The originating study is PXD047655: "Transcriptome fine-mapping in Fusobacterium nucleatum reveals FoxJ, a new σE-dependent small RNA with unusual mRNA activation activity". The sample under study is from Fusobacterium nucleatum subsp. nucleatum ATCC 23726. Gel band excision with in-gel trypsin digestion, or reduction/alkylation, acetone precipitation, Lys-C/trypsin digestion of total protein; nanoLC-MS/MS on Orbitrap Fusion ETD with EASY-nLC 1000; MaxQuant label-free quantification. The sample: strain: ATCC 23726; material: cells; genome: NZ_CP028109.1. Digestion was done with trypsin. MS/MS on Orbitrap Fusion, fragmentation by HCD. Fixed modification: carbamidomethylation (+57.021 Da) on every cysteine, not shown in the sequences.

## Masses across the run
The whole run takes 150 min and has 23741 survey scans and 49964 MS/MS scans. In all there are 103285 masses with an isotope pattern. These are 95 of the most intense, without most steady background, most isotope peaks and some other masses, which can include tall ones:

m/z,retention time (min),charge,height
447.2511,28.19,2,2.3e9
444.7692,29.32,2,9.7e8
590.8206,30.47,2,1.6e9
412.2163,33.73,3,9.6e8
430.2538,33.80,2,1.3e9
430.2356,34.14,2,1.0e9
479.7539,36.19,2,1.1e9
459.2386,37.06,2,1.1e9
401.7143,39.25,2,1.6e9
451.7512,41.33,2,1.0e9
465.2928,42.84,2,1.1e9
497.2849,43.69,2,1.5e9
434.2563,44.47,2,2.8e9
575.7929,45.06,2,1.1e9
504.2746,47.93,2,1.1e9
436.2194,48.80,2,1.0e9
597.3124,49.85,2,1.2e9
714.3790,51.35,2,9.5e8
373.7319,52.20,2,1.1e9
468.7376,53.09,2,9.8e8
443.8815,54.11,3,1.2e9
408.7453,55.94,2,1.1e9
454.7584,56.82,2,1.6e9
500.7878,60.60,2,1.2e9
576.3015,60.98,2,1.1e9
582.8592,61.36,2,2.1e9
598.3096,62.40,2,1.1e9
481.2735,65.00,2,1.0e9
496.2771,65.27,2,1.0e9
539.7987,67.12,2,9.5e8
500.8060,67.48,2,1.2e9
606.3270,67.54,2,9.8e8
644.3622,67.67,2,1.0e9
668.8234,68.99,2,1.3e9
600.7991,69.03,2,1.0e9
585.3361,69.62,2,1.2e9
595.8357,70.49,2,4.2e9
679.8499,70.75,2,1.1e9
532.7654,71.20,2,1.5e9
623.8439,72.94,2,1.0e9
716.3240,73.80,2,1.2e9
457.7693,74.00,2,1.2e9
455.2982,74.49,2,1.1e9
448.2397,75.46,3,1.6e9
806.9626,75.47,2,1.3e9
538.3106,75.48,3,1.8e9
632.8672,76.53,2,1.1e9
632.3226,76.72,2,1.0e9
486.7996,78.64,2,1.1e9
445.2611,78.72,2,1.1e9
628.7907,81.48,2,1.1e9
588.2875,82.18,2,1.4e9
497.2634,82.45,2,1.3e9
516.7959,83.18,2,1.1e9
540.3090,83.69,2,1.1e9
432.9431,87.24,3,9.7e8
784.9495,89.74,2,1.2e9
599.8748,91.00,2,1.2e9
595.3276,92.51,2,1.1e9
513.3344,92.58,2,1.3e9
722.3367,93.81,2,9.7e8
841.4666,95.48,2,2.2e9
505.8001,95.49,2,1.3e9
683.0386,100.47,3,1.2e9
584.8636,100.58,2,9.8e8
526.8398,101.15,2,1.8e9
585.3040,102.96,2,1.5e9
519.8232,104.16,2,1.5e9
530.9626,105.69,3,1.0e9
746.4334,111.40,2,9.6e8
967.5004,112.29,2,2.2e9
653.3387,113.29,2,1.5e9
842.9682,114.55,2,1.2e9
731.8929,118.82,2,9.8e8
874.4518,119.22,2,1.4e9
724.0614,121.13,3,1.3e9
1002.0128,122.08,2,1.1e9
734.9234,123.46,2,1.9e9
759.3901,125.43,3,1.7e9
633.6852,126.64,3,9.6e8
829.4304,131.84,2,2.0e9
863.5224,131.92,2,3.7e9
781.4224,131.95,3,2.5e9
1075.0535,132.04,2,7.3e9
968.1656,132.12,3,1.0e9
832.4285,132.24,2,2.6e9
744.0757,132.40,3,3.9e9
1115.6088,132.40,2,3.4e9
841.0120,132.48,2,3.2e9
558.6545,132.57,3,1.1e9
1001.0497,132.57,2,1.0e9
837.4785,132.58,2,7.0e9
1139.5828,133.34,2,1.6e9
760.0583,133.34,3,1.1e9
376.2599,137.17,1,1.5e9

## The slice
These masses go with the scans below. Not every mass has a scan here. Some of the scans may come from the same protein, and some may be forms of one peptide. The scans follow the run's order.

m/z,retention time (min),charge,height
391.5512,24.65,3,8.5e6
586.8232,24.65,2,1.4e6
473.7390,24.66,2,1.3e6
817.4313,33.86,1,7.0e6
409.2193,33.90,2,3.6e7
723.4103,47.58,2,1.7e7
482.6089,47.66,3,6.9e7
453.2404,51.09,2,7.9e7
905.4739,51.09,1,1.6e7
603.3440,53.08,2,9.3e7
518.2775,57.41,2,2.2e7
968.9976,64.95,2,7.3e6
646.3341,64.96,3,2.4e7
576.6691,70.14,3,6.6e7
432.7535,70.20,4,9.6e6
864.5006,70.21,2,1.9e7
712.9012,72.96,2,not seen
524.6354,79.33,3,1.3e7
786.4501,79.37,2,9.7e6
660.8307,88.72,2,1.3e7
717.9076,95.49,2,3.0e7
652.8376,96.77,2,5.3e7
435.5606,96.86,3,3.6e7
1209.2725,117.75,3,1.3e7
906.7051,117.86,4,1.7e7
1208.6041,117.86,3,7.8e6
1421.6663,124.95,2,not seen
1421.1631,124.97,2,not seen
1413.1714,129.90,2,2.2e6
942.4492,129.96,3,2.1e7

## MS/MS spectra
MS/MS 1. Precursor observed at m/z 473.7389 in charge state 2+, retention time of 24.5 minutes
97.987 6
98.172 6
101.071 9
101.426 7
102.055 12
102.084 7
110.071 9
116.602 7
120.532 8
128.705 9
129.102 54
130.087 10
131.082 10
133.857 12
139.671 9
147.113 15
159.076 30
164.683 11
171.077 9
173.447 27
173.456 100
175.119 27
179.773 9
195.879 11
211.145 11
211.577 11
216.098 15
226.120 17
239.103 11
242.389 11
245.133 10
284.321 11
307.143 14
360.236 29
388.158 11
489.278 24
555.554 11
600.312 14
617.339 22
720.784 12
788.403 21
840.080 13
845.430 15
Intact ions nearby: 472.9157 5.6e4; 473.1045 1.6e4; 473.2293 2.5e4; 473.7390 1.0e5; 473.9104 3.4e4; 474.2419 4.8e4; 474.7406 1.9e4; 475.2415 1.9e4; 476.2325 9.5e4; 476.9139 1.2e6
Identified fragments: {"175.119": "y1 +R", "360.236": "y3 +GK", "489.278": "y4 +E", "617.339": "y5 +Q", "788.403": "y7 +GN", "845.430": "y8 +G", "159.076": "b2 +TG", "216.098": "b3 +G", "600.312": "y5-NH3", "131.082": "a2", "101.071": "immonium Q", "102.055": "immonium E"}
Top candidate: TGGNQEGKR (confidence 99%)
Source protein: Cysteine desulfurase (nifS, D5RE20)

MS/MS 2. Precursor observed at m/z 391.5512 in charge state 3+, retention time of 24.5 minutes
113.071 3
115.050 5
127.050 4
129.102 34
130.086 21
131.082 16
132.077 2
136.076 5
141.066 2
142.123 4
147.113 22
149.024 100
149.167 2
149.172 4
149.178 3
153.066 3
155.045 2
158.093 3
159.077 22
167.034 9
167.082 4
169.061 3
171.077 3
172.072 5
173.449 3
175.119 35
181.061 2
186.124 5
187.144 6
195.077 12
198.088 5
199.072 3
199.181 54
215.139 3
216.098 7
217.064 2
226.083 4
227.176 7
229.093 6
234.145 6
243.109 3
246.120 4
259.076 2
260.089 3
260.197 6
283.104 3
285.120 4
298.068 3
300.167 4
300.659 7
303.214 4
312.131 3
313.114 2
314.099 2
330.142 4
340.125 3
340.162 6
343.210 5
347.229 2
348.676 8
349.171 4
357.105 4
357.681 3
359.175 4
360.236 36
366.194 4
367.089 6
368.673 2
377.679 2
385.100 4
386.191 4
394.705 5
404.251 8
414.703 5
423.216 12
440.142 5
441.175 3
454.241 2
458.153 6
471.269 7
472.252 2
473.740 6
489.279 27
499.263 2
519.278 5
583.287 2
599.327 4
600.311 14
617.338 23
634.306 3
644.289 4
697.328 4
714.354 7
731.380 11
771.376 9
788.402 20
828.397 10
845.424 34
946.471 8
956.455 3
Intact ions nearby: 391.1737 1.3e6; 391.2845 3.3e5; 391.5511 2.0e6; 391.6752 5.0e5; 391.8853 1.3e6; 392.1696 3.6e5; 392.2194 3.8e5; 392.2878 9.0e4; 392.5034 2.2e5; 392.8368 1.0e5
Relative to scan 1, this peptide measures about 226.17 Da heavier. The two peak together, so the shorter may have broken off the longer in the ion source. The peaks in common include that scan's y1, y3, y4, y5, y7 and y8.
Identified fragments: {"175.119": "y1 +R", "303.214": "y2 +K", "360.236": "y3 +G", "489.279": "y4 +E", "617.338": "y5 +Q", "731.380": "y6 +N", "366.194": "y6++", "788.402": "y7 +G", "394.705": "y7++", "845.424": "y8 +G", "423.216": "y8++", "946.471": "y9 +T", "473.740": "y9++", "227.176": "b2 +II", "158.093": "y1-NH3", "343.210": "y3-NH3", "471.269": "y4-H2O", "472.252": "y4-NH3", "599.327": "y5-H2O", "600.311": "y5-NH3", "300.167": "y5-H2O++", "300.659": "y5-NH3++", "714.354": "y6-NH3", "357.681": "y6-NH3++", "771.376": "y7-NH3", "386.191": "y7-NH3++", "828.397": "y8-NH3", "414.703": "y8-NH3++", "199.181": "a2", "115.050": "GG internal", "131.082": "TG-CO internal", "141.066": "TG-H2O internal", "159.077": "TG internal", "172.072": "GN internal", "186.124": "GK internal", "187.144": "IT-CO internal", "198.088": "TGG-H2O internal", "215.139": "IT internal", "216.098": "TGG internal", "229.093": "GGN internal", "243.109": "NQ internal", "330.142": "TGGN internal"}
Top candidate: IITGGNQEGKR (confidence 99%)
Source protein: Cysteine desulfurase (nifS, D5RE20)
Likely co-fragmented peptide: M[Oxidation]DDGSIK (2+, m/z 391.17): y1 147.113, y2 260.197, y3 347.229, y4 404.251, y5 519.278, y6 634.306

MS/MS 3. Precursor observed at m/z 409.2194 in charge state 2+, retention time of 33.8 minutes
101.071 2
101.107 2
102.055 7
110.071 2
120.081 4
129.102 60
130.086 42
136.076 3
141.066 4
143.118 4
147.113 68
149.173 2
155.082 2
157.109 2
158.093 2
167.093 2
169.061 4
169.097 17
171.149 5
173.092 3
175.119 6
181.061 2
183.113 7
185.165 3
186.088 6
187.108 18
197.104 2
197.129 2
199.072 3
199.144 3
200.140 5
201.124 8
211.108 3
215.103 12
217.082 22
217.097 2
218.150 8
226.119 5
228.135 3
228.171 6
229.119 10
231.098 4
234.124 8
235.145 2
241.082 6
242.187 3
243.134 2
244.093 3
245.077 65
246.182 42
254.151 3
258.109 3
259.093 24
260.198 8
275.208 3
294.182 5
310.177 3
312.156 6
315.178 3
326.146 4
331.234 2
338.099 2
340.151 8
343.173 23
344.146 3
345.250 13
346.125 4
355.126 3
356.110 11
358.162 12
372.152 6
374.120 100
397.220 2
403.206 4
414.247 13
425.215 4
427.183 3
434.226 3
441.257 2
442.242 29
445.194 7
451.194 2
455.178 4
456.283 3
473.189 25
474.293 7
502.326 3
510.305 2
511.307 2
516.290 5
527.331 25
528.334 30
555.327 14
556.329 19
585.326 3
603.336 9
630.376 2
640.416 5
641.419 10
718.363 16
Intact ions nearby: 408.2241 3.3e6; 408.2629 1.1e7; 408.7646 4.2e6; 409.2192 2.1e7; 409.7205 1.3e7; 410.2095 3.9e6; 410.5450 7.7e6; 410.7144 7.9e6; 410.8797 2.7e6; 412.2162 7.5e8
Identified fragments: {"147.113": "y1 +K", "246.182": "y2 +V", "345.250": "y3 +V", "474.293": "y4 +E", "603.336": "y5 +E", "718.363": "y6 +D", "215.103": "b2 +VD", "344.146": "b3 +E", "473.189": "b4 +E", "129.102": "y1-H2O", "130.086": "y1-NH3", "228.171": "y2-H2O", "456.283": "y4-H2O", "585.326": "y5-H2O", "455.178": "b4-H2O", "187.108": "a2", "445.194": "a4", "340.151": "EEV-H2O internal", "356.110": "DEE-H2O internal", "358.162": "EEV internal", "374.120": "DEE internal", "101.107": "immonium K", "102.055": "immonium E"}
Top candidate: VDEEVVK (confidence 99%)
Source protein: Cysteine desulfurase (nifS, D5RE20)

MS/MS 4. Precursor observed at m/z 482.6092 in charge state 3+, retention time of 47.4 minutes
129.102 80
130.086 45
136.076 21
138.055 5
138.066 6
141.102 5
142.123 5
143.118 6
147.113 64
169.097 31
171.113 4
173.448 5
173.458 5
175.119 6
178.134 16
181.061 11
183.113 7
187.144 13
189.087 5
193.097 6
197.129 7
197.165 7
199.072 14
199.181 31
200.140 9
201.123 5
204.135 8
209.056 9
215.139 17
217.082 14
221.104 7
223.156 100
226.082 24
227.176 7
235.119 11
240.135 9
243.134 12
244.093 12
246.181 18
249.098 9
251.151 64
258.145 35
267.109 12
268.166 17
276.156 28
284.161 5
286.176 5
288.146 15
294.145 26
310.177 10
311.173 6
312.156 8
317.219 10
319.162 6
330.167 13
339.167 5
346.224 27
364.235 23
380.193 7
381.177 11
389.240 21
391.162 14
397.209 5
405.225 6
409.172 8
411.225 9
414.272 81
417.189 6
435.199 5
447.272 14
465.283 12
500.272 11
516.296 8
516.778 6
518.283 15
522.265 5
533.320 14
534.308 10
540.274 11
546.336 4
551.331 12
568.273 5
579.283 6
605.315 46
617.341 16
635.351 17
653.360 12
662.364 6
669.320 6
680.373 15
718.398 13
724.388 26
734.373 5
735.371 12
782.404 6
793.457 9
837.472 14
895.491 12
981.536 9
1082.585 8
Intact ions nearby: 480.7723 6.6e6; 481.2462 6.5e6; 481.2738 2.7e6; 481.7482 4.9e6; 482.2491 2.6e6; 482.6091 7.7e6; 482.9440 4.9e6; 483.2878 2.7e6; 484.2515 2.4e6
Identified fragments: {"147.113": "y1 +K", "246.181": "y2 +V", "317.219": "y3 +A", "414.272": "y4 +P", "551.331": "y5 +H", "680.373": "y6 +E", "793.457": "y7 +I", "981.536": "y9 +ST", "1082.585": "y10 +T", "251.151": "b2 +HI", "364.235": "b3 +I", "465.283": "b4 +T", "653.360": "b6 +ST", "895.491": "b8 +IE", "516.778": "b9++ +H", "129.102": "y1-H2O", "130.086": "y1-NH3", "662.364": "y6-H2O", "346.224": "b3-H2O", "447.272": "b4-H2O", "534.308": "b5-H2O", "635.351": "b6-H2O", "223.156": "a2", "268.166": "PAV internal", "380.193": "IEH internal", "405.225": "HPAV internal", "435.199": "EHPA internal"}
Top candidate: HIITSTIEHPAVK (confidence 99%)
Source protein: Cysteine desulfurase (nifS, D5RE20)

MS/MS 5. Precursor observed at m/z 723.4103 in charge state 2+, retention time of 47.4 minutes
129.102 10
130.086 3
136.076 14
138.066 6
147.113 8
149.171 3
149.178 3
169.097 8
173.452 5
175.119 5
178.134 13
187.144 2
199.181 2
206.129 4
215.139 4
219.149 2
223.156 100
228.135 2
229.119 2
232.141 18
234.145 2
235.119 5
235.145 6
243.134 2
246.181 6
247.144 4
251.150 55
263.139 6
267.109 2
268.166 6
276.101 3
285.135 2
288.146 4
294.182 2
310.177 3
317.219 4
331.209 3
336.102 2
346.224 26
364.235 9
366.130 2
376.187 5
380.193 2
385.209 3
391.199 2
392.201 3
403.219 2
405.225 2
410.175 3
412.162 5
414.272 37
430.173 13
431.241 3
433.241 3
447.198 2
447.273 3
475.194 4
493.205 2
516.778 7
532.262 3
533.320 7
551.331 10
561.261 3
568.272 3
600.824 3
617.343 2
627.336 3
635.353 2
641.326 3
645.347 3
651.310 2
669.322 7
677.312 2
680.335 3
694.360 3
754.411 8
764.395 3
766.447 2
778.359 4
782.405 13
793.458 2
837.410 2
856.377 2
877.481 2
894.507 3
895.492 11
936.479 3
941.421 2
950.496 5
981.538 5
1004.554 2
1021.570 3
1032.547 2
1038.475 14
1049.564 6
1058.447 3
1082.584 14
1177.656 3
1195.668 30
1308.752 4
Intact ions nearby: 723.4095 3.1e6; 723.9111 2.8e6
The same neutral mass as scan 4, in a different charge state and at about the same time. The peaks in common include that scan's y1, y2, y3, y4, y5, y7, y9 and y10.
Identified fragments: {"147.113": "y1 +K", "246.181": "y2 +V", "317.219": "y3 +A", "414.272": "y4 +P", "551.331": "y5 +H", "793.458": "y7 +IE", "894.507": "y8 +T", "981.538": "y9 +S", "1082.584": "y10 +T", "1195.668": "y11 +I", "1308.752": "y12 +I", "251.150": "b2 +HI", "364.235": "b3 +I", "766.447": "b7", "895.492": "b8 +E", "1032.547": "b9 +H", "516.778": "b9++", "600.824": "b11++ +PA", "129.102": "y1-H2O", "130.086": "y1-NH3", "1177.656": "y11-H2O", "346.224": "b3-H2O", "447.273": "b4-H2O", "635.353": "b6-H2O", "877.481": "b8-H2O", "223.156": "a2", "1004.554": "a9", "169.097": "PA internal", "187.144": "IT-CO internal", "215.139": "IT internal", "235.119": "HP internal", "243.134": "IE internal", "267.109": "EH internal", "268.166": "PAV internal", "380.193": "IEH internal", "403.219": "ITST internal", "405.225": "HPAV internal"}
Top candidate: HIITSTIEHPAVK (confidence 99%)
Source protein: Cysteine desulfurase (nifS, D5RE20)
Likely co-fragmented peptide: YVM[Oxidation]PYTDETGQK (2+, m/z 724.33): b2 263.139, b3 410.175, y4 433.241, y6 677.312, y7 778.359, y8 941.421, y9 1038.475

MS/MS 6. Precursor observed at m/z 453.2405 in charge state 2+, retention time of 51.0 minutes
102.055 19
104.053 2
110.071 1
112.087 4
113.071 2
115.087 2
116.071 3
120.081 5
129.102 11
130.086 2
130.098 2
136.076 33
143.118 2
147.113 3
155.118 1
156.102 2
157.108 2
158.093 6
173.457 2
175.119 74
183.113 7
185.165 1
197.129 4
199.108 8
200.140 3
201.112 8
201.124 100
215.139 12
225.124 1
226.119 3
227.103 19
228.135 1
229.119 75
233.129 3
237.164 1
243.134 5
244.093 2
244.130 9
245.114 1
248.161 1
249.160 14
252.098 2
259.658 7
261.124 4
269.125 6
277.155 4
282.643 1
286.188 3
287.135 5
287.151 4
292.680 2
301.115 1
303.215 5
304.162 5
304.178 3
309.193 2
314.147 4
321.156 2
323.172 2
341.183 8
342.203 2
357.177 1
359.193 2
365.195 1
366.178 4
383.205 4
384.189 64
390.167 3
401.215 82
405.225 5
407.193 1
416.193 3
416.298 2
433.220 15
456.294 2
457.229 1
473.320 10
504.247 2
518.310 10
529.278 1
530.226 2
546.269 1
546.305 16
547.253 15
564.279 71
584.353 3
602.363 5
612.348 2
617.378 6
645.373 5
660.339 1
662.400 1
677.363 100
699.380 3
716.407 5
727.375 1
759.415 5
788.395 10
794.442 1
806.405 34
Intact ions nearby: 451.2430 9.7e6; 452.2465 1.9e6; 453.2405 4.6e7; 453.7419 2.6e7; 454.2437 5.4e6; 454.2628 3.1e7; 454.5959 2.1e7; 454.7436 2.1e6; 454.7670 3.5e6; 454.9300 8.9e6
Identified fragments: {"175.119": "y1 +R", "304.162": "y2 +E", "401.215": "y3 +P", "564.279": "y4 +Y", "282.643": "y4++", "677.363": "y5 +I", "806.405": "y6 +E", "229.119": "b2 +VE", "342.203": "b3 +I", "157.108": "y1-H2O", "158.093": "y1-NH3", "287.135": "y2-NH3", "383.205": "y3-H2O", "384.189": "y3-NH3", "546.269": "y4-H2O", "547.253": "y4-NH3", "660.339": "y5-NH3", "788.395": "y6-H2O", "201.124": "a2", "199.108": "PE-CO internal", "215.139": "EI-CO internal", "225.124": "EI-H2O internal", "227.103": "PE internal", "233.129": "YP-CO internal", "243.134": "EI internal", "249.160": "IY-CO internal", "261.124": "YP internal", "277.155": "IY internal", "390.167": "YPE internal", "102.055": "immonium E", "112.087": "immonium R-NH3", "136.076": "immonium Y"}
Top candidate: VEIYPER (confidence 99%)
Source protein: Cysteine desulfurase (nifS, D5RE20)

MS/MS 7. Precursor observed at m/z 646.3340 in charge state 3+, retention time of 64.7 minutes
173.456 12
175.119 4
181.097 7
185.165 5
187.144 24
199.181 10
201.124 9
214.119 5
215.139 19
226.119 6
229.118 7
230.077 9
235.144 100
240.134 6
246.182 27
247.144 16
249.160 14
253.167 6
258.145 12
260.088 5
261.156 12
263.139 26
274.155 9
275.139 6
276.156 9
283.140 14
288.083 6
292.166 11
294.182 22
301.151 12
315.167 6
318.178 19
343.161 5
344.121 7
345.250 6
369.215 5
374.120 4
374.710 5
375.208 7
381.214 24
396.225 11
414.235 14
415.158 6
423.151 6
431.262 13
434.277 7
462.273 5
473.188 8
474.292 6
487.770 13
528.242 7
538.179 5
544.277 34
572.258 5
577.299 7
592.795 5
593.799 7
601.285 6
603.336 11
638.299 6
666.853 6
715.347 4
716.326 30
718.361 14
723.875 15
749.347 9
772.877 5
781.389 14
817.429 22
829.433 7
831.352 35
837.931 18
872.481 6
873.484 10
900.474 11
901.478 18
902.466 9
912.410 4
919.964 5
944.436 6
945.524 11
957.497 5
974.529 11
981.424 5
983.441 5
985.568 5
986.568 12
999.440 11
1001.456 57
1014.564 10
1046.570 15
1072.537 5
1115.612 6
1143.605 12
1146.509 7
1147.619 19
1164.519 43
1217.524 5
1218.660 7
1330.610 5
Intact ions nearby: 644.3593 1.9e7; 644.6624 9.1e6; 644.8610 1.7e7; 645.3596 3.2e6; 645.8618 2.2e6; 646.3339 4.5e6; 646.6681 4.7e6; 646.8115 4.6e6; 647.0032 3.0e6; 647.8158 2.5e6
Against scan 3, this peptide measures about 1119.56 Da heavier. Recurring here: scan 3's y2, y3, y4, y5 and y6.
Identified fragments: {"246.182": "y2 +VK", "345.250": "y3 +V", "474.292": "y4 +E", "603.336": "y5 +E", "718.361": "y6 +D", "817.429": "y7 +V", "945.524": "y8 +K", "1046.570": "y9 +T", "1147.619": "y10 +T", "1218.660": "y11 +A", "666.853": "y12++ +N", "723.875": "y13++ +N", "781.389": "y14++ +D", "837.931": "y15++ +L", "263.139": "b2 +VY", "772.877": "y14-NH3++", "235.144": "a2", "343.161": "LDN internal", "344.121": "DNN internal", "374.120": "DEE internal", "415.158": "DNNA internal", "473.188": "VDEE internal"}
Top candidate: VYLDNNATTKVDEEVVK (confidence 99%)
Source protein: Cysteine desulfurase (nifS, D5RE20)
Likely co-fragmented peptide: KYGIDGDYSFK (2+, m/z 646.81): b2 292.166, y2 294.182, y3 381.214, b4 462.273, y4 544.277, b5 577.299, y6 716.326, b7 749.347, y7 831.352, b8 912.410, y8 944.436, b9 999.440, y9 1001.456, b10 1146.509, y10 1164.519

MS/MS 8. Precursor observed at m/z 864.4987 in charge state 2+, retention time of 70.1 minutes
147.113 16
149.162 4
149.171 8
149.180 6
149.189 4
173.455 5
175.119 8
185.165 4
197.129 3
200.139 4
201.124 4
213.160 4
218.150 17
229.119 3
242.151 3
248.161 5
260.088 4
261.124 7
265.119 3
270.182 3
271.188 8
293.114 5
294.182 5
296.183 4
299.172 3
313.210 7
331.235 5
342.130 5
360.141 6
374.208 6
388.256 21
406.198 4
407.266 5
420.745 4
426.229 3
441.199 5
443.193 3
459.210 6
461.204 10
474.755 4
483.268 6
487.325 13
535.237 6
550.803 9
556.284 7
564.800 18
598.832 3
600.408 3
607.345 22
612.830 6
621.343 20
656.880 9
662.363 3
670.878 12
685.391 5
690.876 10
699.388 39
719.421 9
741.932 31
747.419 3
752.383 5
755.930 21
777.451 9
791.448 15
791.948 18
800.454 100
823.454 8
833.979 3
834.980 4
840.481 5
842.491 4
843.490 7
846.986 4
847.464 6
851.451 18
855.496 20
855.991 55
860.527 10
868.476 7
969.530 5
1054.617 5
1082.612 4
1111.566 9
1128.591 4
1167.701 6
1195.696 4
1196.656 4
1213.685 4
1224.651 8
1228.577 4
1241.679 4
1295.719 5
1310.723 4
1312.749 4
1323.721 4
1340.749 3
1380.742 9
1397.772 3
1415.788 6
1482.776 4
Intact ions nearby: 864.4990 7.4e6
Identified fragments: {"147.113": "y1 +K", "218.150": "y2 +A", "331.235": "y3 +L", "388.256": "y4 +G", "487.325": "y5 +V", "600.408": "y6 +I", "860.527": "y8 +PY", "1415.788": "y14", "313.210": "b2 +RR", "868.476": "b8", "483.268": "b9++ +P", "1128.591": "b10 +Y", "564.800": "b10++", "1241.679": "b11 +I", "621.343": "b11++", "1340.749": "b12 +V", "670.878": "b12++", "1397.772": "b13 +G", "699.388": "b13++", "755.930": "b14++ +L", "791.448": "b15++ +A", "200.139": "y2-H2O", "201.124": "y2-NH3", "777.451": "y15-H2O++", "296.183": "b2-NH3", "752.383": "b7-NH3", "851.451": "b8-NH3", "426.229": "b8-NH3++", "474.755": "b9-NH3++", "1111.566": "b10-NH3", "556.284": "b10-NH3++", "1224.651": "b11-NH3", "612.830": "b11-NH3++", "1323.721": "b12-NH3", "662.363": "b12-NH3++", "1380.742": "b13-NH3", "690.876": "b13-NH3++", "747.419": "b14-NH3++", "840.481": "a8", "1213.685": "a11", "1312.749": "a12", "855.496": "p-H2O++", "855.991": "p-NH3++", "185.165": "IV-CO internal", "197.129": "VP internal", "213.160": "IV internal", "242.151": "GLA internal", "261.124": "PY internal", "270.182": "IVG internal", "374.208": "PYI internal", "791.948": "b15++ isotope"}
Top candidate: RRPGTSNVPYIVGLAK (confidence 99%)
Source protein: Cysteine desulfurase (nifS, D5RE20)

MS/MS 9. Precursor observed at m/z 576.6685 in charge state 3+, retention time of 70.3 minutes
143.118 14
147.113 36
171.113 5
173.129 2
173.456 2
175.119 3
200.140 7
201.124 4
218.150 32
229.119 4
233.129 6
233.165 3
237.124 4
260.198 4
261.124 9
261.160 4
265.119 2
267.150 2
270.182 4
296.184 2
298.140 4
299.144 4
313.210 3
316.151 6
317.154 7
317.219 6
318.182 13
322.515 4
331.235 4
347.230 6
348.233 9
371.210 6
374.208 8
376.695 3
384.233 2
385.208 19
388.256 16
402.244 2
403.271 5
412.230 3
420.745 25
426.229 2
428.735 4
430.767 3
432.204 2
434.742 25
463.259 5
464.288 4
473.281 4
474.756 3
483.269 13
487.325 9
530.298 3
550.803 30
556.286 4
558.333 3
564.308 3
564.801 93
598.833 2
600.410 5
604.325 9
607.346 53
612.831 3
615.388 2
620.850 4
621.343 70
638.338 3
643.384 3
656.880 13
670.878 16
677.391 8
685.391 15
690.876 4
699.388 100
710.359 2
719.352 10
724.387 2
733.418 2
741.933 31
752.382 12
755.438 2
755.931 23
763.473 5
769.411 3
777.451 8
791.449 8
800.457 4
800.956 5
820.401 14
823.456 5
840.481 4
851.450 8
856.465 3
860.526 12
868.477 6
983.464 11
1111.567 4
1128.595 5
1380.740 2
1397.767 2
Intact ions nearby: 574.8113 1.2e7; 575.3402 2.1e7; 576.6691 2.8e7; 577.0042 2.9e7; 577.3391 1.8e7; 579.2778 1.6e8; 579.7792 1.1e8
The same neutral mass as scan 8, in a different charge state and at about the same time. Recurring here: scan 8's b15++, y1, y2, y3, y4, y5, y6 and y8.
Identified fragments: {"147.113": "y1 +K", "218.150": "y2 +A", "331.235": "y3 +L", "388.256": "y4 +G", "487.325": "y5 +V", "600.410": "y6 +I", "763.473": "y7 +Y", "860.526": "y8 +P", "430.767": "y8++", "313.210": "b2 +RR", "769.411": "b7", "385.208": "b7++", "868.477": "b8 +V", "434.742": "b8++", "483.269": "b9++ +P", "1128.595": "b10 +Y", "564.801": "b10++", "621.343": "b11++ +I", "670.878": "b12++ +V", "1397.767": "b13 +G", "699.388": "b13++", "755.931": "b14++ +L", "791.449": "b15++ +A", "200.140": "y2-H2O", "201.124": "y2-NH3", "777.451": "y15-H2O++", "296.184": "b2-NH3", "638.338": "b6-NH3", "752.382": "b7-NH3", "376.695": "b7-NH3++", "851.450": "b8-NH3", "426.229": "b8-NH3++", "474.756": "b9-NH3++", "1111.567": "b10-NH3", "556.286": "b10-NH3++", "612.831": "b11-NH3++", "1380.740": "b13-NH3", "690.876": "b13-NH3++", "840.481": "a8", "143.118": "GL-CO internal", "171.113": "GL internal", "233.129": "PY-CO internal", "261.124": "PY internal", "270.182": "IVG internal", "374.208": "PYI internal", "412.230": "RPGT internal", "530.298": "PYIVG internal", "643.384": "PYIVGL internal"}
Top candidate: RRPGTSNVPYIVGLAK (confidence 99%)
Source protein: Cysteine desulfurase (nifS, D5RE20)

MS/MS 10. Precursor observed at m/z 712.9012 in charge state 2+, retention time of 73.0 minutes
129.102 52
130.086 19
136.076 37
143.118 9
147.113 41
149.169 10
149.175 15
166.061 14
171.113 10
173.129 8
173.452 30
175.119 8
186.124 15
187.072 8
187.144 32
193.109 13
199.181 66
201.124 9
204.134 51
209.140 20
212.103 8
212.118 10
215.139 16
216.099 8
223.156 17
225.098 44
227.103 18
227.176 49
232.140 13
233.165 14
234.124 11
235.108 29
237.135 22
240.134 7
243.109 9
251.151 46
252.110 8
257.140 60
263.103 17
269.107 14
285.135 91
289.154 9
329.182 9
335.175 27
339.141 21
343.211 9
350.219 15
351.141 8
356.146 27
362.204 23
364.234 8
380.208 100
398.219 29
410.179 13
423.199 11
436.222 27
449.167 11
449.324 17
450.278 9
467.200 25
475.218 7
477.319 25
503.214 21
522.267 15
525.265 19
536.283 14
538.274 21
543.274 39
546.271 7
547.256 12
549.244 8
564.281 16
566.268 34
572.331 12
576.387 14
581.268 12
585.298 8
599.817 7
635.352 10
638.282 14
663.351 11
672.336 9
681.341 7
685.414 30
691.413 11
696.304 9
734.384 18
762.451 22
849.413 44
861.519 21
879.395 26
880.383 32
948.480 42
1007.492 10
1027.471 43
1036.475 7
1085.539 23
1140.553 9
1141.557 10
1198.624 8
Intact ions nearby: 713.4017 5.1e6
Identified fragments: {"147.113": "y1 +K", "204.134": "y2 +G", "335.175": "y3 +M", "436.222": "y4 +T", "564.281": "y5 +Q", "663.351": "y6 +V", "734.384": "y7 +A", "849.413": "y8 +D", "948.480": "y9 +V", "1085.539": "y10 +H", "543.274": "y10++", "1198.624": "y11 +L", "599.817": "y11++", "227.176": "b2 +II", "477.319": "b4 +LH", "576.387": "b5 +V", "691.413": "b6 +D", "762.451": "b7 +A", "861.519": "b8 +V", "129.102": "y1-H2O", "130.086": "y1-NH3", "186.124": "y2-H2O", "546.271": "y5-H2O", "547.256": "y5-NH3", "199.181": "a2", "449.324": "a4", "329.182": "VQT internal", "350.219": "LHV internal", "364.234": "ILH internal", "423.199": "HVDA internal"}
Top candidate: IILHVDAVQTMGK (confidence 99%)
Source protein: Cysteine desulfurase (nifS, D5RE20)
Likely co-fragmented peptide: HFIPEEFYSQK (2+, m/z 712.85): b2 285.135, y3 362.204, b3 398.219, y4 525.265, y5 672.336, y8 1027.471, y9 1140.553

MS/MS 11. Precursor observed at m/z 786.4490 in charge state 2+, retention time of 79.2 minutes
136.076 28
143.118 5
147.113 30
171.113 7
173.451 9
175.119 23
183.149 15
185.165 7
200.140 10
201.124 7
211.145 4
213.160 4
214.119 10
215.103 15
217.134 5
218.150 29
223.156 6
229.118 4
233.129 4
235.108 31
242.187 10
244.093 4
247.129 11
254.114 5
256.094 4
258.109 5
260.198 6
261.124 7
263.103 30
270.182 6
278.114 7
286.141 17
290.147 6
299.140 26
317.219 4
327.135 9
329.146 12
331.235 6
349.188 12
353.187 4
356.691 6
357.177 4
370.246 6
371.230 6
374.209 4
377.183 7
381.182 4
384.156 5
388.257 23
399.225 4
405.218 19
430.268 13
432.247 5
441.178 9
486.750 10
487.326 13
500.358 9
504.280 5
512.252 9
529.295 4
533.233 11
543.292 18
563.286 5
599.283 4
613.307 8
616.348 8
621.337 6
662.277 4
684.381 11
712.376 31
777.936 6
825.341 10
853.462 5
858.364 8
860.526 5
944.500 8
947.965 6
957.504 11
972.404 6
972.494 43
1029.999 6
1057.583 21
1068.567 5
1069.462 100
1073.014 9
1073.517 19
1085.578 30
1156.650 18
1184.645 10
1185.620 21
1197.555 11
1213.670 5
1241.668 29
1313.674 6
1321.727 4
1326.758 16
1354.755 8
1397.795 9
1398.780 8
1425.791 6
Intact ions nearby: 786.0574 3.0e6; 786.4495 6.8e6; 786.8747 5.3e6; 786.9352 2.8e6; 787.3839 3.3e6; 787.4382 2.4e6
Compared with scan 8, this peptide measures about 156.10 Da lighter. Recurring here: scan 8's y1, y2, y3, y4, y5 and y8. Moved by the same mass, divided by the ion's charge: that scan's b8 to 712.376 (b7 here), b9++ to 405.218 (b8++ here), b10 to 972.494 (b9 here), b10++ to 486.750 (b9++ here), b11 to 1085.578 (b10 here).
Identified fragments: {"147.113": "y1 +K", "218.150": "y2 +A", "331.235": "y3 +L", "388.257": "y4 +G", "487.326": "y5 +V", "860.526": "y8 +PYI", "613.307": "b6", "712.376": "b7 +V", "356.691": "b7++", "405.218": "b8++ +P", "972.494": "b9 +Y", "486.750": "b9++", "1085.578": "b10 +I", "543.292": "b10++", "1184.645": "b11 +V", "1241.668": "b12 +G", "621.337": "b12++", "1354.755": "b13 +L", "1425.791": "b14 +A", "200.140": "y2-H2O", "201.124": "y2-NH3", "370.246": "y4-H2O", "371.230": "y4-NH3", "1397.795": "y14-H2O", "1398.780": "y14-NH3", "684.381": "a7", "944.500": "a9", "1057.583": "a10", "1156.650": "a11", "1213.670": "a12", "1326.758": "a13", "777.936": "p-NH3++", "270.182": "IVG internal", "374.209": "PYI internal", "136.076": "immonium Y"}
Top candidate: RPGTSNVPYIVGLAK (confidence 99%)
Source protein: Cysteine desulfurase (nifS, D5RE20)
Likely co-fragmented peptide: DFIKPFYEGGEDR (2+, m/z 786.87): y1 175.119, b2 263.103, y2 290.147, b4 504.280, y5 533.233, y6 662.277, y7 825.341, y8 972.404, y9 1069.462, y10 1197.555

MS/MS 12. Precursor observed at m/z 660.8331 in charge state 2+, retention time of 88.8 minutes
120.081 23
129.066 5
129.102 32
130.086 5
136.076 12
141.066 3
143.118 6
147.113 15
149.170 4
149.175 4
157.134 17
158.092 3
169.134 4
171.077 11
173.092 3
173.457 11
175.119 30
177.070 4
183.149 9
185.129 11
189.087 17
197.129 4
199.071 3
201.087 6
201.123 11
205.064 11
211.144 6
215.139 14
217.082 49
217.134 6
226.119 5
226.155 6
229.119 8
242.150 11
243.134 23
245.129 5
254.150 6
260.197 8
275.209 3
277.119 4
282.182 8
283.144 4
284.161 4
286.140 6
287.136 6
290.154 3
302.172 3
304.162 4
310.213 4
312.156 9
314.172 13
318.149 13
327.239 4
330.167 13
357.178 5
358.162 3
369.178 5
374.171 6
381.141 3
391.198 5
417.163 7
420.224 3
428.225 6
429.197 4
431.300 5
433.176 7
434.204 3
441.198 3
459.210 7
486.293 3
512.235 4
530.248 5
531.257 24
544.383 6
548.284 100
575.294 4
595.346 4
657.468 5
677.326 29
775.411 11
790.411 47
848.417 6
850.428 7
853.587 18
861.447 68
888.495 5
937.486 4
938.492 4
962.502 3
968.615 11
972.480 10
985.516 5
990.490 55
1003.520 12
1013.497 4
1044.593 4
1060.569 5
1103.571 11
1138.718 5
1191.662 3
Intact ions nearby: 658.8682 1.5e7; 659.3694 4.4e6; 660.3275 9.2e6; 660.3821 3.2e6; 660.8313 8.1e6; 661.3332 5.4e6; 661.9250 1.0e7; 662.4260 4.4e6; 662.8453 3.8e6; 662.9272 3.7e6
Identified fragments: {"147.113": "y1 +K", "428.225": "y4 +SGH", "575.294": "y5 +F", "775.411": "y7 +LS", "888.495": "y8 +L", "1003.520": "y9 +D", "205.064": "b2 +M[Oxidation]G", "318.149": "b3 +I", "433.176": "b4 +D", "129.102": "y1-H2O", "130.086": "y1-NH3", "985.516": "y9-H2O", "141.066": "b2-CH4SO", "254.150": "b3-CH4SO", "369.178": "b4-CH4SO", "595.346": "b6-CH4SO", "177.070": "a2", "290.154": "a3", "120.081": "immonium F"}
Top candidate: M[Oxidation]GIDLLSFSGHK (confidence 90%)
Source protein: Cysteine desulfurase (nifS, D5RE20)
Likely co-fragmented peptide: TDIEALEPFER (2+, m/z 660.33): y1 175.119, b2 217.082, y2 304.162, b3 330.167, b4 459.210, b5 530.248, y4 548.284, y5 677.326, y6 790.411, y7 861.447, y8 990.490, y9 1103.571

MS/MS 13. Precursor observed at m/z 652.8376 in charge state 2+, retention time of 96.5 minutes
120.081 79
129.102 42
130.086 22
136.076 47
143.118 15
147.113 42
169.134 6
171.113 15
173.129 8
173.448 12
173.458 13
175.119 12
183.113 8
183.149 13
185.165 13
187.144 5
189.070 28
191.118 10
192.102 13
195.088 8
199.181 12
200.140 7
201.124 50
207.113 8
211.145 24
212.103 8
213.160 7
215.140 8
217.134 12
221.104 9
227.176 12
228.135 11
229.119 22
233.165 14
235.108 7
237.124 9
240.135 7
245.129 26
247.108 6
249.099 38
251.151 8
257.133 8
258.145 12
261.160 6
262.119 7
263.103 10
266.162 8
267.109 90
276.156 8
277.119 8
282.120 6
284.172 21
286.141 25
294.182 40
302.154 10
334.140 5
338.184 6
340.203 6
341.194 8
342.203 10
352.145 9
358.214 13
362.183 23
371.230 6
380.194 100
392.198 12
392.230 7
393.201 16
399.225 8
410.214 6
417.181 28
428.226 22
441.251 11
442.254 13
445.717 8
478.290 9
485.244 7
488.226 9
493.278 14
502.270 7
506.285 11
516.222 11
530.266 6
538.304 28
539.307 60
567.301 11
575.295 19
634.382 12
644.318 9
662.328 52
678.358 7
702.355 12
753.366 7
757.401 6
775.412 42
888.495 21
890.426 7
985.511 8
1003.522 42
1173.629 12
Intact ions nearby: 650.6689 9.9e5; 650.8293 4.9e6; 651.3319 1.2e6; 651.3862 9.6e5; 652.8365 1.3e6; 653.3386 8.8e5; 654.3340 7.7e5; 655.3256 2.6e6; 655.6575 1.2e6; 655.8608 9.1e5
Against scan 12, the neutral mass is about 15.99 Da lighter. Recurring here: scan 12's y1, y4, y5, y7, y8 and y9. Moved by the same mass: scan 12's b2 to 189.070, b3 to 302.154, b4 to 417.181.
Identified fragments: {"147.113": "y1 +K", "284.172": "y2 +H", "341.194": "y3 +G", "428.226": "y4 +S", "575.295": "y5 +F", "662.328": "y6 +S", "775.412": "y7 +L", "888.495": "y8 +L", "1003.522": "y9 +D", "502.270": "y9++", "1173.629": "y11 +GI", "189.070": "b2 +MG", "302.154": "b3 +I", "417.181": "b4 +D", "530.266": "b5 +L", "129.102": "y1-H2O", "130.086": "y1-NH3", "266.162": "y2-H2O", "410.214": "y4-H2O", "757.401": "y7-H2O", "985.511": "y9-H2O", "282.120": "SGH internal", "286.141": "GID internal", "342.203": "IDL internal", "399.225": "GIDL internal", "120.081": "immonium F"}
Top candidate: MGIDLLSFSGHK (confidence 99%)
Source protein: Cysteine desulfurase (nifS, D5RE20)

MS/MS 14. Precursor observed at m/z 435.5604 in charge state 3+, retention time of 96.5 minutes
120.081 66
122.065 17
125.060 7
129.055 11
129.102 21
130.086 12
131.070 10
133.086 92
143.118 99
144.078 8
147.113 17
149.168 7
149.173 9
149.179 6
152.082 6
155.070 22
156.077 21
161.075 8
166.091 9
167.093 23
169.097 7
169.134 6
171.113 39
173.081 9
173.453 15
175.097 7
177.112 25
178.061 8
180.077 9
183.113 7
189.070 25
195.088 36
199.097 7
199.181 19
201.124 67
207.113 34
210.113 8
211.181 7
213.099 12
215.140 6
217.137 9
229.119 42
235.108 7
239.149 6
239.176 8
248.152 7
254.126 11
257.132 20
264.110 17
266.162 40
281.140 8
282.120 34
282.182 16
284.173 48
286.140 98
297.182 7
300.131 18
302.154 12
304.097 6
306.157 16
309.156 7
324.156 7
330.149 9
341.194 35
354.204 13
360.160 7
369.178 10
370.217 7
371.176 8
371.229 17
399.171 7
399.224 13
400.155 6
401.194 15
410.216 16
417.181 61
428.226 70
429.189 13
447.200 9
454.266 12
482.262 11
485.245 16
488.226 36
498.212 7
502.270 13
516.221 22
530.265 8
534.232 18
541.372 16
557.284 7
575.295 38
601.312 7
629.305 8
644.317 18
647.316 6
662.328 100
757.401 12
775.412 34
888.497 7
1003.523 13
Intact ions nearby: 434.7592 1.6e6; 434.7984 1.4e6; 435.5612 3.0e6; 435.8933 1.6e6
The same neutral mass as scan 13, at another charge and at about the same time. Recurring here: scan 13's y3, y4, y5, y6, y7, y8, y9 and y9++.
Identified fragments: {"147.113": "y1 +K", "284.173": "y2 +H", "341.194": "y3 +G", "428.226": "y4 +S", "575.295": "y5 +F", "662.328": "y6 +S", "775.412": "y7 +L", "888.497": "y8 +L", "1003.523": "y9 +D", "502.270": "y9++", "189.070": "b2 +MG", "302.154": "b3 +I", "417.181": "b4 +D", "530.265": "b5 +L", "129.102": "y1-H2O", "130.086": "y1-NH3", "266.162": "y2-H2O", "410.216": "y4-H2O", "557.284": "y5-H2O", "644.317": "y6-H2O", "757.401": "y7-H2O", "399.171": "b4-H2O", "161.075": "a2", "264.110": "SGH-H2O internal", "282.120": "SGH internal", "286.140": "GID internal", "399.224": "GIDL internal", "429.189": "FSGH internal", "120.081": "immonium F"}
Top candidate: MGIDLLSFSGHK (confidence 99%)
Source protein: Cysteine desulfurase (nifS, D5RE20)

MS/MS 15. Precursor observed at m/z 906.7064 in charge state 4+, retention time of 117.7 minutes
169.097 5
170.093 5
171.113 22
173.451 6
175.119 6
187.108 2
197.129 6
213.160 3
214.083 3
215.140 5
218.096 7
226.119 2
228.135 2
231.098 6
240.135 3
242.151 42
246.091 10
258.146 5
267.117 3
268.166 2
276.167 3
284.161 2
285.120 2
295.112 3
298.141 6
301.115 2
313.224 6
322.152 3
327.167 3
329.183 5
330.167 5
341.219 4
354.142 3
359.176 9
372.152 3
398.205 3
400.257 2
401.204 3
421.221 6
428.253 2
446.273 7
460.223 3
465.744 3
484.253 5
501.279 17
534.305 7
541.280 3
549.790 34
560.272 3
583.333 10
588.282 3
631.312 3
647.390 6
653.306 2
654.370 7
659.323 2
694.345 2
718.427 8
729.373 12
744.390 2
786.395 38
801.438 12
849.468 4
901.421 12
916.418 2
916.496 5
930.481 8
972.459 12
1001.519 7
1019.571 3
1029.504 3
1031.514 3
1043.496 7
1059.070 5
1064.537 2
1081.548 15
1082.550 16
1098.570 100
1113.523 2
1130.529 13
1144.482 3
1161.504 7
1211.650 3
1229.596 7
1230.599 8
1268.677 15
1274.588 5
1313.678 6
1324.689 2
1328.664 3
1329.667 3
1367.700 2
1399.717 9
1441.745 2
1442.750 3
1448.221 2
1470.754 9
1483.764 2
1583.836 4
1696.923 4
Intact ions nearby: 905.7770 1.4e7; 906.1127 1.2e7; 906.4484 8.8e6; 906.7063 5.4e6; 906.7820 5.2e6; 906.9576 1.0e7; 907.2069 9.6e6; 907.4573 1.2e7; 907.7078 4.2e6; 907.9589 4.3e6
Identified fragments: {"175.119": "y1 +R", "446.273": "y4 +GTL", "583.333": "y5 +H", "654.370": "y6 +A", "801.438": "y7 +F", "930.481": "y8 +E", "465.744": "y8++", "1001.519": "y9 +A", "1098.570": "y10 +P", "549.790": "y10++", "1211.650": "y11 +I", "1268.677": "y12 +G", "1399.717": "y13 +M", "1470.754": "y14 +A", "1583.836": "y15 +L", "1696.923": "y16 +L", "1059.070": "y20++", "1367.700": "y26++", "171.113": "b2 +GI", "242.151": "b3 +A", "341.219": "b4 +V", "428.253": "b5 +S", "1081.548": "y10-NH3", "541.280": "y10-NH3++", "313.224": "a4", "400.257": "a5", "169.097": "PA internal", "187.108": "VS internal", "197.129": "TL-H2O internal", "213.160": "VL internal", "215.140": "TL internal", "226.119": "QP internal", "240.135": "AVS-H2O internal", "258.146": "AVS internal", "268.166": "GIP internal", "298.141": "PAE internal", "322.152": "PSH internal", "329.183": "SLQ internal", "421.221": "PSHV internal", "534.305": "PSHVL internal", "647.390": "PSHVLL internal", "653.306": "PAEFAH internal", "1082.550": "y10-NH3 isotope"}
Top candidate: GIAVSSGSACSSDSLQPSHVLLAMGIPAEFAHGTLR (confidence 99%)
Source protein: Cysteine desulfurase (nifS, D5RE20)

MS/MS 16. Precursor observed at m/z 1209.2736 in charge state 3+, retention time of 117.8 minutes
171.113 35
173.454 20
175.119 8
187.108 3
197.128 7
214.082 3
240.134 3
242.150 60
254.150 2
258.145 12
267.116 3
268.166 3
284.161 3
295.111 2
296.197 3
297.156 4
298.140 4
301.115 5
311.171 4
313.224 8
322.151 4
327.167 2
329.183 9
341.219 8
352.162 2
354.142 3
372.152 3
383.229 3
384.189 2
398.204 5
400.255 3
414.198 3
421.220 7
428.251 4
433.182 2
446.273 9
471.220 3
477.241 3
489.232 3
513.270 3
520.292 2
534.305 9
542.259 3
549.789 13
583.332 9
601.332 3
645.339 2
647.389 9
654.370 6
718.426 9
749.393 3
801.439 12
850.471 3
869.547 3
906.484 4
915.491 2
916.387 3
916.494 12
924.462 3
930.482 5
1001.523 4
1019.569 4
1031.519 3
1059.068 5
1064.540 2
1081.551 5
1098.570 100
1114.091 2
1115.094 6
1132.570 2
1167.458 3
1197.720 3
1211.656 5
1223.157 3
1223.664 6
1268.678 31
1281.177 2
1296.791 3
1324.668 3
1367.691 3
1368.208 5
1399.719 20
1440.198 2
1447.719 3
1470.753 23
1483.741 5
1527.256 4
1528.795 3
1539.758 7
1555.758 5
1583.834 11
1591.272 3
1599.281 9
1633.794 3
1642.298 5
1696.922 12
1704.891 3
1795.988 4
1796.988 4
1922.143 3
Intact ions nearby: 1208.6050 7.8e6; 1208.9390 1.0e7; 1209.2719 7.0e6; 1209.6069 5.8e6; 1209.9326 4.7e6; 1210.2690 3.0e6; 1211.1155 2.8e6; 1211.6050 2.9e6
Identified fragments: {"175.119": "y1 +R", "446.273": "y4 +GTL", "583.332": "y5 +H", "654.370": "y6 +A", "801.439": "y7 +F", "930.482": "y8 +E", "1001.523": "y9 +A", "1098.570": "y10 +P", "549.789": "y10++", "171.113": "b2 +GI", "242.150": "b3 +A", "341.219": "b4 +V", "428.251": "b5 +S", "1081.551": "y10-NH3", "1115.094": "y21-H2O++", "1440.198": "y27-NH3++", "1591.272": "y31-NH3++", "313.224": "a4", "400.255": "a5", "187.108": "VS internal", "197.128": "VP internal", "240.134": "AVS-H2O internal", "254.150": "GVP internal", "258.145": "AVS internal", "268.166": "VPA internal", "298.140": "PAE internal", "311.171": "SLQ-H2O internal", "322.151": "PSH internal", "329.183": "SLQ internal", "421.220": "PSHV internal", "534.305": "PSHVL internal", "647.389": "PSHVLL internal"}
Top candidate: GIAVSSGSACSSDSLQPSHVLLAM[Oxidation]GVPAEFAHGTLR (confidence 90%)
Source protein: a variant or close relative of Cysteine desulfurase (nifS, D5RE20)

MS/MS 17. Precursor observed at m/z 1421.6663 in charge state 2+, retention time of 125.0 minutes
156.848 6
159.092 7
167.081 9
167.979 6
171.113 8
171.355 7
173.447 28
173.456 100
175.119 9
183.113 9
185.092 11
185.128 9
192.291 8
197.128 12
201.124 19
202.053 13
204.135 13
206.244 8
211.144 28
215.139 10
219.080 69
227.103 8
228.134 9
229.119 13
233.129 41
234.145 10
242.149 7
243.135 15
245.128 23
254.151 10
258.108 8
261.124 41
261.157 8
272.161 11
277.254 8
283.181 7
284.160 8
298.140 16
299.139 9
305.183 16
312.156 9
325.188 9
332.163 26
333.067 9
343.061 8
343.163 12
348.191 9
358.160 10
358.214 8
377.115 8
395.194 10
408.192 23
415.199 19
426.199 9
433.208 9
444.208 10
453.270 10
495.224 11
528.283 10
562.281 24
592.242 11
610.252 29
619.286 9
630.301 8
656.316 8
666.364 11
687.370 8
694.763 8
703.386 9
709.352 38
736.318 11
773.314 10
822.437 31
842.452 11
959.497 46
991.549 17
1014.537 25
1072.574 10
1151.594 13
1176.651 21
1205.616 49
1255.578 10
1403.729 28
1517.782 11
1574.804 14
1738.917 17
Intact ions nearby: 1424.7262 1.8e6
Identified fragments: {"204.135": "y2 +GK", "305.183": "y3 +T", "562.281": "y6 +GAE", "709.352": "y7 +F", "822.437": "y8 +L", "959.497": "y9 +H", "1072.574": "y10 +L", "1403.729": "y13 +PFS", "1517.782": "y14 +N", "1574.804": "y15 +G", "1255.578": "y22++", "219.080": "b2 +AM[Oxidation]", "332.163": "b3 +L", "528.283": "b5-CH4SO", "258.108": "GAE internal", "348.191": "FSL internal", "408.192": "PYF internal", "495.224": "PYFS internal", "610.252": "PYFSD internal", "773.314": "PYFSDY internal"}
Top candidate: AM[Oxidation]LPYFSDYYGNPFSLHLFGAETGK at M+1 (confidence 99%)
Source protein: Cysteine desulfurase (nifS, D5RE20)

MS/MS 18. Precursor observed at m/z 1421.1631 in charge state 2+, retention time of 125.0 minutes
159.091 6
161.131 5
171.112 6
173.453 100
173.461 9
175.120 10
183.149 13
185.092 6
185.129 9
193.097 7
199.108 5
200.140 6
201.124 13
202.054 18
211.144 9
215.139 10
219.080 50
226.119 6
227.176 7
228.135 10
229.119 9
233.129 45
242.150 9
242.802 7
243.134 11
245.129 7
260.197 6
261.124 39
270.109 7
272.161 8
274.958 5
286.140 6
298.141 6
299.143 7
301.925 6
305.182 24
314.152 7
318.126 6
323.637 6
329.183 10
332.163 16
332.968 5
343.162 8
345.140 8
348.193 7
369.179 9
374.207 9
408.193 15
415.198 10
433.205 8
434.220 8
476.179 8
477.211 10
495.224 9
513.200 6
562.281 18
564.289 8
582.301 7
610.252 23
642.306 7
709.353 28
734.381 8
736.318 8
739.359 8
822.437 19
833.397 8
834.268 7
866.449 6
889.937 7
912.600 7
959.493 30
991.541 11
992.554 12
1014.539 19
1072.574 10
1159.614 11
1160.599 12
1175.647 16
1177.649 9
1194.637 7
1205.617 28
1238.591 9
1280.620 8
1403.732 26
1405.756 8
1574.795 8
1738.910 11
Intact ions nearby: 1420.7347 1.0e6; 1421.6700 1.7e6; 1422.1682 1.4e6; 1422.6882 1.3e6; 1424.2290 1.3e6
Identified fragments: {"305.182": "y3 +TGK", "434.220": "y4 +E", "562.281": "y6 +GA", "709.353": "y7 +F", "822.437": "y8 +L", "959.493": "y9 +H", "1072.574": "y10 +L", "1159.614": "y11 +S", "1403.732": "y13 +PF", "1574.795": "y15 +GN", "219.080": "b2 +AM[Oxidation]", "332.163": "b3 +L", "314.152": "b3-H2O", "348.193": "FSL internal", "374.207": "LPY internal", "408.193": "PYF internal", "495.224": "PYFS internal", "513.200": "YFSD internal", "582.301": "PFSLH internal", "610.252": "PYFSD internal"}
Top candidate: AM[Oxidation]LPYFSDYYGNPFSLHLFGAETGK (confidence 99%)
Source protein: Cysteine desulfurase (nifS, D5RE20)

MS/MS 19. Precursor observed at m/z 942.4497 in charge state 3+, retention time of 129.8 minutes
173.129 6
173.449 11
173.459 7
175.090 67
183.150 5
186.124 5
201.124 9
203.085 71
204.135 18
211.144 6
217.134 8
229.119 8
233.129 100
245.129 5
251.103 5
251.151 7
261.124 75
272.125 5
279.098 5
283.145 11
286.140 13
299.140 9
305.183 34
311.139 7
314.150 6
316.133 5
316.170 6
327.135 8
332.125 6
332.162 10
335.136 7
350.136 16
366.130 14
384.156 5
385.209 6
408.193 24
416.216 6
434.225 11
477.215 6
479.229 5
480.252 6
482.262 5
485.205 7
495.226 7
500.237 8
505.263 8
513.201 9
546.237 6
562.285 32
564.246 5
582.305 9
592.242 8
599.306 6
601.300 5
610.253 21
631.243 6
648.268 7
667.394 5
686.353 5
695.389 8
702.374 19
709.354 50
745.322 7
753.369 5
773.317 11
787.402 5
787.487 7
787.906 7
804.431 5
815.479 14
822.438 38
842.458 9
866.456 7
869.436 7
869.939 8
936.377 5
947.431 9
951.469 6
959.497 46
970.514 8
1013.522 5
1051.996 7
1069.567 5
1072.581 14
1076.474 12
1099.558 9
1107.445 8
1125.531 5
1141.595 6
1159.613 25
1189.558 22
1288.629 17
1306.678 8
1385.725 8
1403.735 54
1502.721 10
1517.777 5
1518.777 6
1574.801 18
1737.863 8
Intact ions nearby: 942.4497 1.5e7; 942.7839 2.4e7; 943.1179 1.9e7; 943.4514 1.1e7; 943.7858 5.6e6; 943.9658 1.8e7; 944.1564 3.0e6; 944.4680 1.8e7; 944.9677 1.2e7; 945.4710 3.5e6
Relative to scan 18, this peptide measures about 15.98 Da lighter. Shared peaks include that scan's y6, y7, y8, y9, y10, y11, y13 and y15.
Identified fragments: {"204.135": "y2 +GK", "305.183": "y3 +T", "434.225": "y4 +E", "505.263": "y5 +A", "562.285": "y6 +G", "709.354": "y7 +F", "822.438": "y8 +L", "959.497": "y9 +H", "480.252": "y9++", "1072.581": "y10 +L", "1159.613": "y11 +S", "1306.678": "y12 +F", "1403.735": "y13 +P", "702.374": "y13++", "1517.777": "y14 +N", "1574.801": "y15 +G", "787.906": "y15++", "1737.863": "y16 +Y", "869.436": "y16++", "1051.996": "y19++ +SDY", "1125.531": "y20++ +F", "203.085": "b2 +AM", "316.170": "b3 +L", "186.124": "y2-H2O", "416.216": "y4-H2O", "804.431": "y8-H2O", "1141.595": "y11-H2O", "1385.725": "y13-H2O", "175.090": "a2", "173.129": "SL-CO internal", "183.150": "LP-CO internal", "201.124": "SL internal", "211.144": "LP internal", "217.134": "PF-CO internal", "233.129": "PY-CO internal", "245.129": "PF internal", "251.103": "DY-CO internal", "251.151": "LH internal", "261.124": "PY internal", "279.098": "DY internal", "283.145": "YF-CO internal", "299.140": "YY-CO internal", "311.139": "YF internal", "314.150": "PFS-H2O internal", "327.135": "YY internal", "332.125": "FSD-H2O internal", "332.162": "PFS internal", "335.136": "YGN internal", "350.136": "FSD internal", "366.130": "SDY internal", "384.156": "YYG internal", "408.193": "PYF internal", "495.226": "PYFS internal", "513.201": "YFSD internal", "582.305": "PFSLH internal", "610.253": "PYFSD internal", "695.389": "PFSLHL internal", "773.317": "PYFSDY internal", "869.939": "y16++ isotope", "1518.777": "y14 isotope"}
Top candidate: AMLPYFSDYYGNPFSLHLFGAETGK (confidence 99%)
Source protein: Cysteine desulfurase (nifS, D5RE20)

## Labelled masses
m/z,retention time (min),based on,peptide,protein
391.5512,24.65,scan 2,IITGGNQEGKR,nifS
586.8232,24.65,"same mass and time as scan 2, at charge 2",IITGGNQEGKR,nifS
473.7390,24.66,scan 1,TGGNQEGKR,nifS
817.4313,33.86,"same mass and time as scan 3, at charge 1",VDEEVVK,nifS
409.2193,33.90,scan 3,VDEEVVK,nifS
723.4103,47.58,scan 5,HIITSTIEHPAVK,nifS
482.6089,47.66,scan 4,HIITSTIEHPAVK,nifS
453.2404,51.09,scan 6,VEIYPER,nifS
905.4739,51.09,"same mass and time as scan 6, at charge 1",VEIYPER,nifS
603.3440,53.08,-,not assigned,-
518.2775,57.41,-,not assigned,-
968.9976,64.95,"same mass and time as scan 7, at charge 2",VYLDNNATTKVDEEVVK,nifS
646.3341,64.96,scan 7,VYLDNNATTKVDEEVVK,nifS
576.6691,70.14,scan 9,RRPGTSNVPYIVGLAK,nifS
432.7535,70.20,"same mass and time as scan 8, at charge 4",RRPGTSNVPYIVGLAK,nifS
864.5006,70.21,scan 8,RRPGTSNVPYIVGLAK,nifS
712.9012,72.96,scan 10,IILHVDAVQTMGK,nifS
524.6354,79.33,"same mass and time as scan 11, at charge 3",RPGTSNVPYIVGLAK,nifS
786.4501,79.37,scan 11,RPGTSNVPYIVGLAK,nifS
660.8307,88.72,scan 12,M[Oxidation]GIDLLSFSGHK,nifS
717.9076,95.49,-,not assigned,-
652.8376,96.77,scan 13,MGIDLLSFSGHK,nifS
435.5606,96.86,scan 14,MGIDLLSFSGHK,nifS
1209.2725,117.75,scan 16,GIAVSSGSACSSDSLQPSHVLLAM[Oxidation]GVPAEFAHGTLR,a variant or close relative of nifS
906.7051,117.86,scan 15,GIAVSSGSACSSDSLQPSHVLLAMGIPAEFAHGTLR,nifS
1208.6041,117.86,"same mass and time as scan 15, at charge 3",GIAVSSGSACSSDSLQPSHVLLAMGIPAEFAHGTLR,nifS
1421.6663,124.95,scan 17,AM[Oxidation]LPYFSDYYGNPFSLHLFGAETGK at M+1,nifS
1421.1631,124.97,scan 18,AM[Oxidation]LPYFSDYYGNPFSLHLFGAETGK,nifS
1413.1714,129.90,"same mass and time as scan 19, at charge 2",AMLPYFSDYYGNPFSLHLFGAETGK,nifS
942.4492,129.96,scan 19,AMLPYFSDYYGNPFSLHLFGAETGK,nifS

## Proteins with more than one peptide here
- Scans 1, 2, 3, 4, 5, 6, 7, 8, 9, 10, 11, 12, 13, 14, 15, 16, 17, 18 and 19: 13 peptides of Cysteine desulfurase (nifS, D5RE20) or of its close relatives.